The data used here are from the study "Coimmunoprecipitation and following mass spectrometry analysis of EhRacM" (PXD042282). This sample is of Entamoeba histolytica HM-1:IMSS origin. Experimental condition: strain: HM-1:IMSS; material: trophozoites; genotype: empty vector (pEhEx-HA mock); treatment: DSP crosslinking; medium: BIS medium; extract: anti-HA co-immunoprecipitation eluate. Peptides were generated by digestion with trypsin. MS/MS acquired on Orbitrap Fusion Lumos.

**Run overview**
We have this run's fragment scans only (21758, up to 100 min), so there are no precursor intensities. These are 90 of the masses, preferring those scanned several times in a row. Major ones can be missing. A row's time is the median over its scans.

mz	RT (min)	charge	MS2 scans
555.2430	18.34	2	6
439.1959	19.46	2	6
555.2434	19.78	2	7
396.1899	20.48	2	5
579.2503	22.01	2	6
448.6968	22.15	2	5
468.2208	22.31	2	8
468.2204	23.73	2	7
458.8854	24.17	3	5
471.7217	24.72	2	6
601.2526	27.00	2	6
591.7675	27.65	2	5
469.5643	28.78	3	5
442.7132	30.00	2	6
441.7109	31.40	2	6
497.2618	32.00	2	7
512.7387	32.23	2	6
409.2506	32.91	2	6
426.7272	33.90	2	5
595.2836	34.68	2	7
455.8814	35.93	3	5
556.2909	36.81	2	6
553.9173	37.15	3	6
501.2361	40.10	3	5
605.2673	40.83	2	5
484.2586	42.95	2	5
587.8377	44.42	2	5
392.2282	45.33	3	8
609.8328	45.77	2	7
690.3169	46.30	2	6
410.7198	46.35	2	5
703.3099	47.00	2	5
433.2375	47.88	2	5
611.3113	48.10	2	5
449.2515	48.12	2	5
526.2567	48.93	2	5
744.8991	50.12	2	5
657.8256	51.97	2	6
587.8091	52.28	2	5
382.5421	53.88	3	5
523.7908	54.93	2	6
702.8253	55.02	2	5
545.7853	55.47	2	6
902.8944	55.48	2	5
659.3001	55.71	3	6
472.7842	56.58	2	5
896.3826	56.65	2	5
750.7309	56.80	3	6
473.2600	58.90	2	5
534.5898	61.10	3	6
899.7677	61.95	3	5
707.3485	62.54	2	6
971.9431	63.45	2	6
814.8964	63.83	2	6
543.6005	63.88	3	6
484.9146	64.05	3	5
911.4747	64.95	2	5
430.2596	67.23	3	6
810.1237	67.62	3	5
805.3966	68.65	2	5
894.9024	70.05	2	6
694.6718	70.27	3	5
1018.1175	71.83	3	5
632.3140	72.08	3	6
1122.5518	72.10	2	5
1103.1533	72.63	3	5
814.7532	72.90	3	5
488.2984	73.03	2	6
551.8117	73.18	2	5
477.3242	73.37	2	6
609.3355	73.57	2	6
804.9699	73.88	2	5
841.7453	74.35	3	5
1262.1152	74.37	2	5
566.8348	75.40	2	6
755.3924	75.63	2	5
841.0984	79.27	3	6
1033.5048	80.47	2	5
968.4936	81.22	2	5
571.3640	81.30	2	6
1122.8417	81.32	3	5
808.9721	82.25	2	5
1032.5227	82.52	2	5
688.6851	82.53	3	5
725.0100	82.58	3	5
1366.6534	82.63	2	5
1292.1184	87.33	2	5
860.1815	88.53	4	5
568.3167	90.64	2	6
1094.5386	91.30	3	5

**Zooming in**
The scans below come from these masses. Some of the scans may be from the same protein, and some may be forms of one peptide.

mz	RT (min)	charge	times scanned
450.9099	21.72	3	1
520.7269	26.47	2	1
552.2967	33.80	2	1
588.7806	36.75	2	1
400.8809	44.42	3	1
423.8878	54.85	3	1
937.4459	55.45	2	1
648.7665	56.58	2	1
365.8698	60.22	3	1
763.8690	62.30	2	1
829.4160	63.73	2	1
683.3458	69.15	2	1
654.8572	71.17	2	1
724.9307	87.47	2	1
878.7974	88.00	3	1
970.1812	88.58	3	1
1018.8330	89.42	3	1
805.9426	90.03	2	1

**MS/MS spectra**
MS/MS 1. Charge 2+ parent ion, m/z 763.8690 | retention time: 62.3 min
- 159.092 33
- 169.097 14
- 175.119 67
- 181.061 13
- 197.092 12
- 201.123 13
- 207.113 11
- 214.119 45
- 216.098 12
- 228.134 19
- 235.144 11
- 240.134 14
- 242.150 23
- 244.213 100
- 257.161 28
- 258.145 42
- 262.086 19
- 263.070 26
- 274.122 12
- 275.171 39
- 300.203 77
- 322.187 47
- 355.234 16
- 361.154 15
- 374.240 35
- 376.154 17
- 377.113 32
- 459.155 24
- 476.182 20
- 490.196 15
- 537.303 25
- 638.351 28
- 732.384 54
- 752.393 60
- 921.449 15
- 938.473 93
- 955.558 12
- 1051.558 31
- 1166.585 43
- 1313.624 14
Peak annotations: 275.171 y2, 374.240 y3, 537.303 y4, 638.351 y5, 752.393 y6, 938.473 y7, 1051.558 y8, 1166.585 y9, 1313.624 y10, 214.119 b2, 361.154 b3, 476.182 b4, 257.161 y2-H2O, 258.145 y2-NH3, 921.449 y7-NH3, 197.092 b2-NH3, 459.155 b4-NH3, 216.098 internal NT, 228.134 internal VQ, 262.086 internal NM[+15.9949], 263.070 internal M[+15.9949]D, 376.154 internal M[+15.9949]DL, 377.113 internal NM[+15.9949]D, 490.196 internal NM[+15.9949]DL, 159.092 imm(W)
Candidate sequences:
#1 VNM[+15.9949]DLWNTYVQK, 0.99
Source protein: Vacuolar protein sorting 26 (EHI_162540, C4MAP0)

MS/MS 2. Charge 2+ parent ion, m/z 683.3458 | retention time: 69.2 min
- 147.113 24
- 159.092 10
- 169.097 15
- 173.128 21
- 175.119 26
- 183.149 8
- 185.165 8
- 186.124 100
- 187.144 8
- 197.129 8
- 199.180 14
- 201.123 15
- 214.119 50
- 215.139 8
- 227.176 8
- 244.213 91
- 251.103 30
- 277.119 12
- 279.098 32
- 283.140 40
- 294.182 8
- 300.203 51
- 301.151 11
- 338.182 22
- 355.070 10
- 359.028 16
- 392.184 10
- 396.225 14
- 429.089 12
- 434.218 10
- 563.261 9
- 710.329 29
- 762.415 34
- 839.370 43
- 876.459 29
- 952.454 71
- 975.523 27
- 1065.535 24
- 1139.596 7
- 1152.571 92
Peak annotations: 175.119 y1, 434.218 y3, 563.261 y4, 710.329 y5, 839.370 y6, 952.454 y7, 1065.535 y8, 1152.571 y9, 214.119 b2, 301.151 b3, 283.140 b3-H2O, 396.225 b4-H2O, 186.124 a2, 173.128 internal SI-CO, 199.180 internal II-CO, 201.123 internal SI, 227.176 internal II, 277.119 internal EF
Candidate sequences:
#1 NVSIIEFEVC[+57.0215]R, 0.99
Source protein: Vacuolar protein sorting 26 (EHI_162540, C4MAP0)
Another precursor seems to contribute: DYIVNPVLDYR, 2+, precursor 683.85. Ions: 279.098 b2, 338.182 y2, 392.184 b3, 762.415 y6, 876.459 y7, 975.523 y8

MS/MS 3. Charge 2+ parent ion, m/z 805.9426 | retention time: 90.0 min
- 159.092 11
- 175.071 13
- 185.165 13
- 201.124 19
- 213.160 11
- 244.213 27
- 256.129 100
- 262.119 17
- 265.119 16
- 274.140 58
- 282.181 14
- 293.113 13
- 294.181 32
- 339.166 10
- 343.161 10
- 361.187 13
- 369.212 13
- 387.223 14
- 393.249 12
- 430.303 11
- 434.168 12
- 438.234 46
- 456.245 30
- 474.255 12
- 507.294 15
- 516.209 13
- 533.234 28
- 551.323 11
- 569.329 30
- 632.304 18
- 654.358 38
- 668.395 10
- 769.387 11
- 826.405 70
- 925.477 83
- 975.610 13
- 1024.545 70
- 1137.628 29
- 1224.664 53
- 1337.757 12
Peak annotations: 294.181 y2, 393.249 y3, 507.294 y4, 654.358 y5, 769.387 y6, 826.405 y7, 925.477 y8, 1024.545 y9, 1137.628 y10, 1224.664 y11, 1337.757 y12, 175.071 b2, 274.140 b3, 387.223 b4, 474.255 b5, 256.129 b3-H2O, 369.212 b4-H2O, 456.245 b5-H2O, 668.395 b7-H2O, 185.165 internal VL-CO, 201.124 internal LS, 213.160 internal VL, 262.119 internal FN, 361.187 internal FNV, 434.168 internal GDFN
Candidate sequences:
#1 SSVLSLVVGDFNVFK, 0.99
Source protein: Uncharacterized protein (EHI_194490, C4LZW1)

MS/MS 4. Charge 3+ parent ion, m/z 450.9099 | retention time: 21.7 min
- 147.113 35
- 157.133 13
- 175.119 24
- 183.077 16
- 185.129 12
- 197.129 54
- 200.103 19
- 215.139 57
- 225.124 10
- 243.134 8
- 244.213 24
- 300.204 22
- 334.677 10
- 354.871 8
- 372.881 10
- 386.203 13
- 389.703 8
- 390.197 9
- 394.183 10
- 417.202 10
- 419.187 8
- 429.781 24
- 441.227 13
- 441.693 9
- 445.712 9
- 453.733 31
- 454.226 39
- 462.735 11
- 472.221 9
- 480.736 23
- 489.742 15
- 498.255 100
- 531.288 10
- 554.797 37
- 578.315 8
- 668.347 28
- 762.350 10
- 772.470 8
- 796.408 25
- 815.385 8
Peak annotations: 147.113 y1, 531.288 y4, 668.347 y5, 334.677 y5^2+, 796.408 y6, 462.735 y7^2+, 498.255 y8^2+, 554.797 y9^2+, 243.134 b2, 386.203 y3-NH3, 390.197 y6-NH3^2+, 454.226 y7-NH3^2+, 489.742 y8-NH3^2+, 225.124 b2-H2O, 215.139 a2, 157.133 internal IA-CO, 185.129 internal IA, 200.103 internal AQ, 394.183 internal QQH
Candidate sequences:
#1 ELIAQQHQQQK, 0.99
Source protein: Uncharacterized protein (EHI_194490, C4LZW1)

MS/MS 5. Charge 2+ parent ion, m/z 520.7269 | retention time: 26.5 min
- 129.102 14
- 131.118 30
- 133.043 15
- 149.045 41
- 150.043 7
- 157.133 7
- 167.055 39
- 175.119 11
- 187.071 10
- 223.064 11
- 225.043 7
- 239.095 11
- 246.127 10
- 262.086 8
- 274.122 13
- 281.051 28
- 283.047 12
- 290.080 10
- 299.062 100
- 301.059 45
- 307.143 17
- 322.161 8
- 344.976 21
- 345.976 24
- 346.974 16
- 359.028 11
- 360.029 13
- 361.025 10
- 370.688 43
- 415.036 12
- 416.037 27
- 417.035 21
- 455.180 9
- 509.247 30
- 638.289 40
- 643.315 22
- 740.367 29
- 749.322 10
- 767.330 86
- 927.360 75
Peak annotations: 175.119 y1, 509.247 y4, 638.289 y5, 767.330 y6, 927.360 y7, 274.122 b2, 749.322 y6-H2O, 455.180 y7-H2O^2+, 246.127 a2, 133.043 imm(C(cam))
Candidate sequences:
#1 IC[+57.0215]EEGNYR, 0.99
Source protein: Uncharacterized protein (EHI_194490, C4LZW1)

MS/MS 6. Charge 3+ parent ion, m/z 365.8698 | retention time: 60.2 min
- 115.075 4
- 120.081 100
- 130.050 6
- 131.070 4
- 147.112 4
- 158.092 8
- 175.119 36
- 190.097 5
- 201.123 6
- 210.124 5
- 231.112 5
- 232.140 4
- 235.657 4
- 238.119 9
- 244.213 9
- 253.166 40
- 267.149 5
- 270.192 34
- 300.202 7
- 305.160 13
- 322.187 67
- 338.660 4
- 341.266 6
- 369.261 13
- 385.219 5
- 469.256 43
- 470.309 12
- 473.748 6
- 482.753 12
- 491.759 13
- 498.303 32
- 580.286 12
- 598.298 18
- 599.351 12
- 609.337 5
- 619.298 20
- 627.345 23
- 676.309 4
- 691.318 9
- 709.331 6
Peak annotations: 175.119 y1, 322.187 y2, 469.256 y3, 598.298 y4, 491.759 y7^2+, 270.192 b2, 369.261 b3, 498.303 b4, 627.345 b5, 158.092 y1-NH3, 305.160 y2-NH3, 580.286 y4-H2O, 709.331 y5-H2O, 482.753 y7-H2O^2+, 253.166 b2-NH3, 609.337 b5-H2O, 341.266 a3, 470.309 a4, 599.351 a5, 385.219 internal RVE, 120.081 imm(F)
Candidate sequences:
#1 LRVEEFFR, 0.99
Source protein: Uncharacterized protein (EHI_194490, C4LZW1)

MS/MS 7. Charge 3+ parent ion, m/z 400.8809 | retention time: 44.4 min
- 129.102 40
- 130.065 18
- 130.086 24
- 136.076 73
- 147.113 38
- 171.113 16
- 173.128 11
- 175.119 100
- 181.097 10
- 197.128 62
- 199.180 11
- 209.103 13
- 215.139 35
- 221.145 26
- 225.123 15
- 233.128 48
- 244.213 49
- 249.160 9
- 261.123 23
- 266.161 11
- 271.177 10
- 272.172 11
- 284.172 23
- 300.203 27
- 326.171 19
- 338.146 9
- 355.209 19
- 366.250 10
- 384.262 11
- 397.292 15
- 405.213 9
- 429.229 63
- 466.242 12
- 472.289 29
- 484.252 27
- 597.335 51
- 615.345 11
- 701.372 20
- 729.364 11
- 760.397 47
Peak annotations: 147.113 y1, 284.172 y2, 355.209 y3, 484.252 y4, 597.335 y5, 760.397 y6, 429.229 y7^2+, 129.102 y1-H2O, 130.086 y1-NH3, 266.161 y2-H2O, 466.242 y4-H2O, 225.123 b2-H2O, 326.171 b3-H2O, 215.139 a2, 209.103 internal AH, 233.128 internal PY-CO, 261.123 internal PY, 338.146 internal EAH, 136.076 imm(Y)
Candidate sequences:
#1 ELTPYLEAHK, 0.99
Source protein: Vacuolar protein sorting 26 (EHI_162540, C4MAP0)

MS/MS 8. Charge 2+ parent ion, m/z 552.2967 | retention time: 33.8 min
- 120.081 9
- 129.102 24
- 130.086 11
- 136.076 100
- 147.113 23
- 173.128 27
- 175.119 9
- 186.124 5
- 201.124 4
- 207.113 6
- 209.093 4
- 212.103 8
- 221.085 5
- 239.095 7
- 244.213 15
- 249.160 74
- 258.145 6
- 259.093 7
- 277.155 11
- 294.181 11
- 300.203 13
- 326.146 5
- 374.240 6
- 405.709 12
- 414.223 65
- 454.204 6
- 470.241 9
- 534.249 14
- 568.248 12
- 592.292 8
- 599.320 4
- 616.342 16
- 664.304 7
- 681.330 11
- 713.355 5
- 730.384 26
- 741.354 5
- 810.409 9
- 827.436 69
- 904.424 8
Peak annotations: 147.113 y1, 374.240 y3, 616.342 y5, 730.384 y6, 827.436 y7, 414.223 y7^2+, 277.155 b2, 129.102 y1-H2O, 130.086 y1-NH3, 599.320 y5-NH3, 713.355 y6-NH3, 810.409 y7-NH3, 405.709 y7-NH3^2+, 470.241 b4-H2O, 249.160 a2, 212.103 internal PN, 326.146 internal PNN, 454.204 internal PNNQ, 568.248 internal PNNQN, 681.330 internal PNNQNI, 136.076 imm(Y)
Candidate sequences:
#1 YLPNNQNIK, 0.99
Source protein: Vacuolar protein sorting 26 (EHI_162540, C4MAP0)

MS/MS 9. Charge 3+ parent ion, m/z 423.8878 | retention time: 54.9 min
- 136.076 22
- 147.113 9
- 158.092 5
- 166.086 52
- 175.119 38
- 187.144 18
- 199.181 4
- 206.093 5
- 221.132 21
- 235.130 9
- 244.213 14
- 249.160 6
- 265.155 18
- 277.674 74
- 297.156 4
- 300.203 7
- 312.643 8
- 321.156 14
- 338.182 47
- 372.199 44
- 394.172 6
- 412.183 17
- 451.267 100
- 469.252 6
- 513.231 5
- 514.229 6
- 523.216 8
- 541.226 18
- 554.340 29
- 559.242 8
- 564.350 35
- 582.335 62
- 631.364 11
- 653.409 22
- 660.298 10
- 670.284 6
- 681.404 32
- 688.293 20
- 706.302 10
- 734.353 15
Peak annotations: 175.119 y1, 338.182 y2, 451.267 y3, 564.350 y4, 559.242 b5, 706.302 b6, 158.092 y1-NH3, 321.156 y2-NH3, 297.156 b3-H2O, 412.183 b4-H2O, 541.226 b5-H2O, 688.293 b6-H2O, 136.076 imm(Y)
Candidate sequences:
#1 EGKDEFLLYR, 0.99
Source protein: Vacuolar protein sorting 26 (EHI_162540, C4MAP0)

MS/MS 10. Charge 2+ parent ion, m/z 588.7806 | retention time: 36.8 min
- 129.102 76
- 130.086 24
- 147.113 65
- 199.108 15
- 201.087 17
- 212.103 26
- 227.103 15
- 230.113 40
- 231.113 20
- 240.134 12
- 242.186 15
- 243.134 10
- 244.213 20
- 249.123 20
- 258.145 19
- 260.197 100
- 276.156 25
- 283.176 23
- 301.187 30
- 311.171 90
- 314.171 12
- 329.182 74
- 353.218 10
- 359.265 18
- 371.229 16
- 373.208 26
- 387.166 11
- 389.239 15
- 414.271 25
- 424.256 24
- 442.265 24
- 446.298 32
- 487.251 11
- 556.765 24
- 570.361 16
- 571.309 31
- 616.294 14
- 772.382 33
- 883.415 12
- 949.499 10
Peak annotations: 147.113 y1, 276.156 y2, 373.208 y3, 487.251 y4, 616.294 y5, 772.382 y7, 129.102 y1-H2O, 130.086 y1-NH3, 258.145 y2-H2O, 883.415 y8-NH3, 387.166 b3-H2O, 249.123 a2
Candidate sequences:
#1 EFQGVENPEK, 0.99
Source protein: Uncharacterized protein (EHI_194490, C4LZW1)

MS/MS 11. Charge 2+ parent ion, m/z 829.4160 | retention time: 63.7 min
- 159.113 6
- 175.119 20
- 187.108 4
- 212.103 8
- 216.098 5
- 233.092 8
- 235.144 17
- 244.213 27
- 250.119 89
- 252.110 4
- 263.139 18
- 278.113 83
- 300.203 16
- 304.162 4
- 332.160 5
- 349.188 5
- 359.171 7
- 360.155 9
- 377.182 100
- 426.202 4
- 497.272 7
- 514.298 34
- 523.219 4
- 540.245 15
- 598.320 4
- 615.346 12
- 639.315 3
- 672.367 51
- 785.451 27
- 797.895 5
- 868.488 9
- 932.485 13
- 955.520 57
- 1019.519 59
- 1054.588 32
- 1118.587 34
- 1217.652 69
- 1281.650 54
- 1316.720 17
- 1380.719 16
Peak annotations: 175.119 y1, 304.162 y2, 514.298 y4, 615.346 y5, 672.367 y6, 785.451 y7, 932.485 y8, 1019.519 y9, 1118.587 y10, 1281.650 y11, 1380.719 y12, 278.113 b2, 377.182 b3, 540.245 b4, 639.315 b5, 497.272 y4-NH3, 598.320 y5-NH3, 868.488 y8-CH4SO, 955.520 y9-CH4SO, 1054.588 y10-CH4SO, 1217.652 y11-CH4SO, 1316.720 y12-CH4SO, 359.171 b3-H2O, 360.155 b3-NH3, 523.219 b4-NH3, 250.119 a2, 349.188 a3, 159.113 internal VS-CO, 187.108 internal VS, 235.144 internal YV-CO, 263.139 internal YV, 426.202 internal YVY
Candidate sequences:
#1 NYVYVSM[+15.9949]IGTPLER, 0.99
Source protein: Vacuolar protein sorting 26 (EHI_162540, C4MAP0)

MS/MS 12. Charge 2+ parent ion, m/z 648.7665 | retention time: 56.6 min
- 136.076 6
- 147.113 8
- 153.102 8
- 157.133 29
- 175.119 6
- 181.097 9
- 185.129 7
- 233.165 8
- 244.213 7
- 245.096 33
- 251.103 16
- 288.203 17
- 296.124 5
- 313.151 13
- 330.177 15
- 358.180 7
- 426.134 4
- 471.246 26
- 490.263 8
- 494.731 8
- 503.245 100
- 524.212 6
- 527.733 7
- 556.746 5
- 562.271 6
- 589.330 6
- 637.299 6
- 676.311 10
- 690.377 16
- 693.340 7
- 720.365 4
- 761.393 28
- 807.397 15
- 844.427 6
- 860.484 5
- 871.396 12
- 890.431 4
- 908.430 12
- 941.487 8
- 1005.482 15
Peak annotations: 175.119 y1, 524.212 y4, 637.299 y5, 871.396 y7, 426.134 b3, 720.365 y6-CH4SO, 807.397 y7-CH4SO, 251.103 a2, 136.076 imm(Y)
Candidate sequences:
#1 DYM[+15.9949]SFIDM[+15.9949]SR, 0.90
Source protein: Vacuolar protein sorting 26 (EHI_162540, C4MAP0)
Another precursor seems to contribute: FIQEHTTPEGITVSDLR, 3+, precursor 648.33. Ions: 288.203 y2, 490.263 y4, 589.330 y5, 690.377 y6, 860.484 y8

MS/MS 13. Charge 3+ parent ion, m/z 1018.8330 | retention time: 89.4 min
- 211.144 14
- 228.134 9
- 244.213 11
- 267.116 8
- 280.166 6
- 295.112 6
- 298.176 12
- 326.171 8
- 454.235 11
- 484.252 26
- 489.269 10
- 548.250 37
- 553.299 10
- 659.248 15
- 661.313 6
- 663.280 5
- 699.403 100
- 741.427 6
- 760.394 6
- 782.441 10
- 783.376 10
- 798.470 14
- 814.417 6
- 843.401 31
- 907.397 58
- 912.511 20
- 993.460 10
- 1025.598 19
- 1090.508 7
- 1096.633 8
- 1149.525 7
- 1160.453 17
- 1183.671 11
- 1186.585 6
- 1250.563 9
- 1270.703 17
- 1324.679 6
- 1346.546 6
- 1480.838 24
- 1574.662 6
Peak annotations: 489.269 y4, 699.403 y6, 798.470 y7, 912.511 y8, 1025.598 y9, 1096.633 y10, 1183.671 y11, 1270.703 y12, 1480.838 y14, 295.112 b2, 659.248 b5, 1160.453 b10, 1346.546 b11, 1574.662 b13, 267.116 a2, 211.144 internal PL, 228.134 internal LN, 280.166 internal PLS-H2O, 298.176 internal PLS, 326.171 internal VEP, 553.299 internal PLDQV
Candidate sequences:
#1 M[+15.9949]FSNYSLADDWVEPLSSALNVPLDQVK, 0.99
Source protein: Vacuolar protein sorting 26 (EHI_162540, C4MAP0)

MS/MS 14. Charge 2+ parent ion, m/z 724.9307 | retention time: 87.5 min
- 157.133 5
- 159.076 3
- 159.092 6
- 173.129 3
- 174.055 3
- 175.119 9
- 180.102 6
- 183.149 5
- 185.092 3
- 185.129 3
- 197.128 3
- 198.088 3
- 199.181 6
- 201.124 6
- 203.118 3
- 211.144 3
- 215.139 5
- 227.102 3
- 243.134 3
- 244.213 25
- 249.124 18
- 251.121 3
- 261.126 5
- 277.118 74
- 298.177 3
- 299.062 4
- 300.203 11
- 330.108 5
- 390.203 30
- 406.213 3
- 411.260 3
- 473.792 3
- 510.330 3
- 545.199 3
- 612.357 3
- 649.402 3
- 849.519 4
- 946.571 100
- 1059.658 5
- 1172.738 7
Peak annotations: 175.119 y1, 649.402 y5, 849.519 y7, 946.571 y8, 473.792 y8^2+, 1059.658 y9, 1172.738 y10, 277.118 b2, 390.203 b3, 249.124 a2, 173.129 internal SL-CO, 183.149 internal IP-CO, 185.092 internal PS, 201.124 internal SL, 211.144 internal IP, 215.139 internal EL-CO, 243.134 internal EL, 298.177 internal IPS, 411.260 internal LIPS, 510.330 internal PSLIV
Candidate sequences:
#1 FELIPSLIVVYR, 0.99
Source protein: Vacuolar protein sorting 26 (EHI_162540, C4MAP0)

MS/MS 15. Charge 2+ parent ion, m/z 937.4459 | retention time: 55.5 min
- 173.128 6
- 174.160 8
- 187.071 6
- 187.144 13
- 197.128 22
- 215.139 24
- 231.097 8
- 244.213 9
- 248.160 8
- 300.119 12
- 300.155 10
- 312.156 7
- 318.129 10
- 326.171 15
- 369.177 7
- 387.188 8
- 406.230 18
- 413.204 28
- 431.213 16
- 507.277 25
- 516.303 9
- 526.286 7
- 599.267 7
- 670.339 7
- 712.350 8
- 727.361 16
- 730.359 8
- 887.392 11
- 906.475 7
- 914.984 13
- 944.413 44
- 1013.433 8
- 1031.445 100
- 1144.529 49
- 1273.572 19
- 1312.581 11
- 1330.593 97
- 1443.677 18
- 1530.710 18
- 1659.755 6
Peak annotations: 248.160 y2, 406.230 y4, 507.277 y5, 670.339 y6, 727.361 y7, 887.392 y8, 944.413 y9, 1031.445 y10, 1144.529 y11, 1273.572 y12, 1330.593 y13, 1443.677 y14, 1530.710 y15, 1659.755 y16, 215.139 b2, 431.213 b4, 730.359 b7, 1013.433 y10-H2O, 1312.581 y13-H2O, 197.128 b2-H2O, 326.171 b3-H2O, 413.204 b4-H2O, 526.286 b5-H2O, 712.350 b7-H2O, 187.144 a2, 187.071 internal GE, 231.097 internal TE, 300.119 internal TES-H2O, 300.155 internal LGE, 318.129 internal TES, 387.188 internal ESLG
Candidate sequences:
#1 LTESLGEISGC[+57.0215]GYTGTTK, 0.99
Source protein: Vacuolar protein sorting 26 (EHI_162540, C4MAP0)

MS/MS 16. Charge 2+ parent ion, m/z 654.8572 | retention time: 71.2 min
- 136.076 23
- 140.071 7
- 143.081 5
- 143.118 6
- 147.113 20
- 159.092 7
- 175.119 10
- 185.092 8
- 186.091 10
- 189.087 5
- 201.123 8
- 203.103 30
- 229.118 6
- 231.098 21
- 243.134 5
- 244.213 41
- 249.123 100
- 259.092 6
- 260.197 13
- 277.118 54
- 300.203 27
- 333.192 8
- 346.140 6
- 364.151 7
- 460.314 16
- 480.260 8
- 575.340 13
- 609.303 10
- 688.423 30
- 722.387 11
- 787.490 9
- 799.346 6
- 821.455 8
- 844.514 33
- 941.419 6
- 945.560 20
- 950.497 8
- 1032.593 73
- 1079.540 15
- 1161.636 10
Peak annotations: 147.113 y1, 260.197 y2, 460.314 y4, 575.340 y5, 688.423 y6, 787.490 y7, 844.514 y8, 945.560 y9, 1032.593 y10, 1161.636 y11, 277.118 b2, 364.151 b3, 346.140 b3-H2O, 249.123 a2, 189.087 internal ST, 201.123 internal SI, 229.118 internal LD
Candidate sequences:
#1 FESTGVLDSIIK, 0.99
Source protein: Uncharacterized protein (EHI_194490, C4LZW1)
Another precursor seems to contribute: TEEEVIEFWK, 2+, precursor 655.32. Ions: 231.098 b2, 333.192 y2, 480.260 y3, 609.303 y4, 722.387 y5, 821.455 y6, 950.497 y7, 1079.540 y8

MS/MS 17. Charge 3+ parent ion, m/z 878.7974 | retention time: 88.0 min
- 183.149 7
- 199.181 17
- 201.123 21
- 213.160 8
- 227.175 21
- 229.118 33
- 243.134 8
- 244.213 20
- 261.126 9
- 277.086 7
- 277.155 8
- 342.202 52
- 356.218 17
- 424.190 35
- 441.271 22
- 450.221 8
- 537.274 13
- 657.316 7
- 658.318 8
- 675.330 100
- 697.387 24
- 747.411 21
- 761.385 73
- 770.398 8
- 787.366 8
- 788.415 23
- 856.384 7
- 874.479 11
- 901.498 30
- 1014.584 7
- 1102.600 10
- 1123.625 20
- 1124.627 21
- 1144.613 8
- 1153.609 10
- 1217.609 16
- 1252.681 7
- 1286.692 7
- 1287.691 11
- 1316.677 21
Peak annotations: 450.221 y4, 675.330 y6, 788.415 y7, 901.498 y8, 1014.584 y9, 277.155 b2, 424.190 b3, 537.274 b4, 747.411 b6, 1144.613 b10, 657.316 y6-H2O, 770.398 y7-H2O
Candidate sequences:
#1 YLM[+15.9949]LPIPSNVLM[+15.9949]ESIIIPQDTSK, 0.90
Source protein: Uncharacterized protein (EHI_194490, C4LZW1)

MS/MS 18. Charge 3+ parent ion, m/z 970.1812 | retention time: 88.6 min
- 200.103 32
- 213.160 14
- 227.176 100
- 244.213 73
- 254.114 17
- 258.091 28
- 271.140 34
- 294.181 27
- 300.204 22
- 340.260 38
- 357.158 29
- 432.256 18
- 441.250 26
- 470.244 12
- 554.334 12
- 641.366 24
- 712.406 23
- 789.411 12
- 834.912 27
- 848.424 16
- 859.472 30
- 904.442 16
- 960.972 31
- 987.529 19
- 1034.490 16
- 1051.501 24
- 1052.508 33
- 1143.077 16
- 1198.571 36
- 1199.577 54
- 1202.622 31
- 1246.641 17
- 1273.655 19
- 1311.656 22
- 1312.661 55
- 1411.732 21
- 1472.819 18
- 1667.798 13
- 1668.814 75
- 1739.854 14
Peak annotations: 294.181 y2, 441.250 y3, 554.334 y4, 641.366 y5, 712.406 y6, 859.472 y7, 987.529 y8, 1202.622 y10, 1273.655 y11, 227.176 b2, 340.260 b3, 1472.819 b14
Candidate sequences:
#1 IILVADPVHTINADYASQQFASLFFK, 0.90
Source protein: Uncharacterized protein (EHI_194490, C4LZW1)
Another precursor seems to contribute: QAAPC[+57.0215]VLFFDELDSIGR, 2+, precursor 969.47. Ions: 200.103 b2, 271.140 b3, 432.256 y4, 789.411 y7, 904.442 y8, 1051.501 y9, 1198.571 y10, 1311.656 y11

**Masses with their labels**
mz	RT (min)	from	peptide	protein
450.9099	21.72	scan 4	ELIAQQHQQQK	Uncharacterized protein (C4LZW1)
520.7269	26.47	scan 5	IC[+57.0215]EEGNYR	Uncharacterized protein (C4LZW1)
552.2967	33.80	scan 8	YLPNNQNIK	Vacuolar protein sorting 26 (C4MAP0)
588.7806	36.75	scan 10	EFQGVENPEK	Uncharacterized protein (C4LZW1)
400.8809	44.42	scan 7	ELTPYLEAHK	Vacuolar protein sorting 26 (C4MAP0)
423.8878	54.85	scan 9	EGKDEFLLYR	Vacuolar protein sorting 26 (C4MAP0)
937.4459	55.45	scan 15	LTESLGEISGC[+57.0215]GYTGTTK	Vacuolar protein sorting 26 (C4MAP0)
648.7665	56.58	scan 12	DYM[+15.9949]SFIDM[+15.9949]SR	Vacuolar protein sorting 26 (C4MAP0)
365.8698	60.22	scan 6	LRVEEFFR	Uncharacterized protein (C4LZW1)
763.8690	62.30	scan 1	VNM[+15.9949]DLWNTYVQK	Vacuolar protein sorting 26 (C4MAP0)
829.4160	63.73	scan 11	NYVYVSM[+15.9949]IGTPLER	Vacuolar protein sorting 26 (C4MAP0)
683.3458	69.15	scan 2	NVSIIEFEVC[+57.0215]R	Vacuolar protein sorting 26 (C4MAP0)
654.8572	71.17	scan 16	FESTGVLDSIIK	Uncharacterized protein (C4LZW1)
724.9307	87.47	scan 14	FELIPSLIVVYR	Vacuolar protein sorting 26 (C4MAP0)
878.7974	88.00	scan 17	YLM[+15.9949]LPIPSNVLM[+15.9949]ESIIIPQDTSK	Uncharacterized protein (C4LZW1)
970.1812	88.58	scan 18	IILVADPVHTINADYASQQFASLFFK	Uncharacterized protein (C4LZW1)
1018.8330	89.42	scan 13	M[+15.9949]FSNYSLADDWVEPLSSALNVPLDQVK	Vacuolar protein sorting 26 (C4MAP0)
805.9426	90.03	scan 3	SSVLSLVVGDFNVFK	Uncharacterized protein (C4LZW1)

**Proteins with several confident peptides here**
- Scans 1, 2, 7, 8, 9, 11, 12, 13, 14 and 15: 10 peptides of Vacuolar protein sorting 26 (EHI_162540, C4MAP0). These scans cover residues 1-27, 44-52, 150-159, 189-198, 277-315, 319-330, 334-347 and 428-439 of its 471 residues.
- Scans 3, 4, 5, 6, 10, 16, 17 and 18: 8 peptides of Uncharacterized protein (EHI_194490, C4LZW1). These scans cover residues 50-60, 101-108, 125-147, 175-200, 257-271, 281-288, 319-328 and 334-345 of its 382 residues.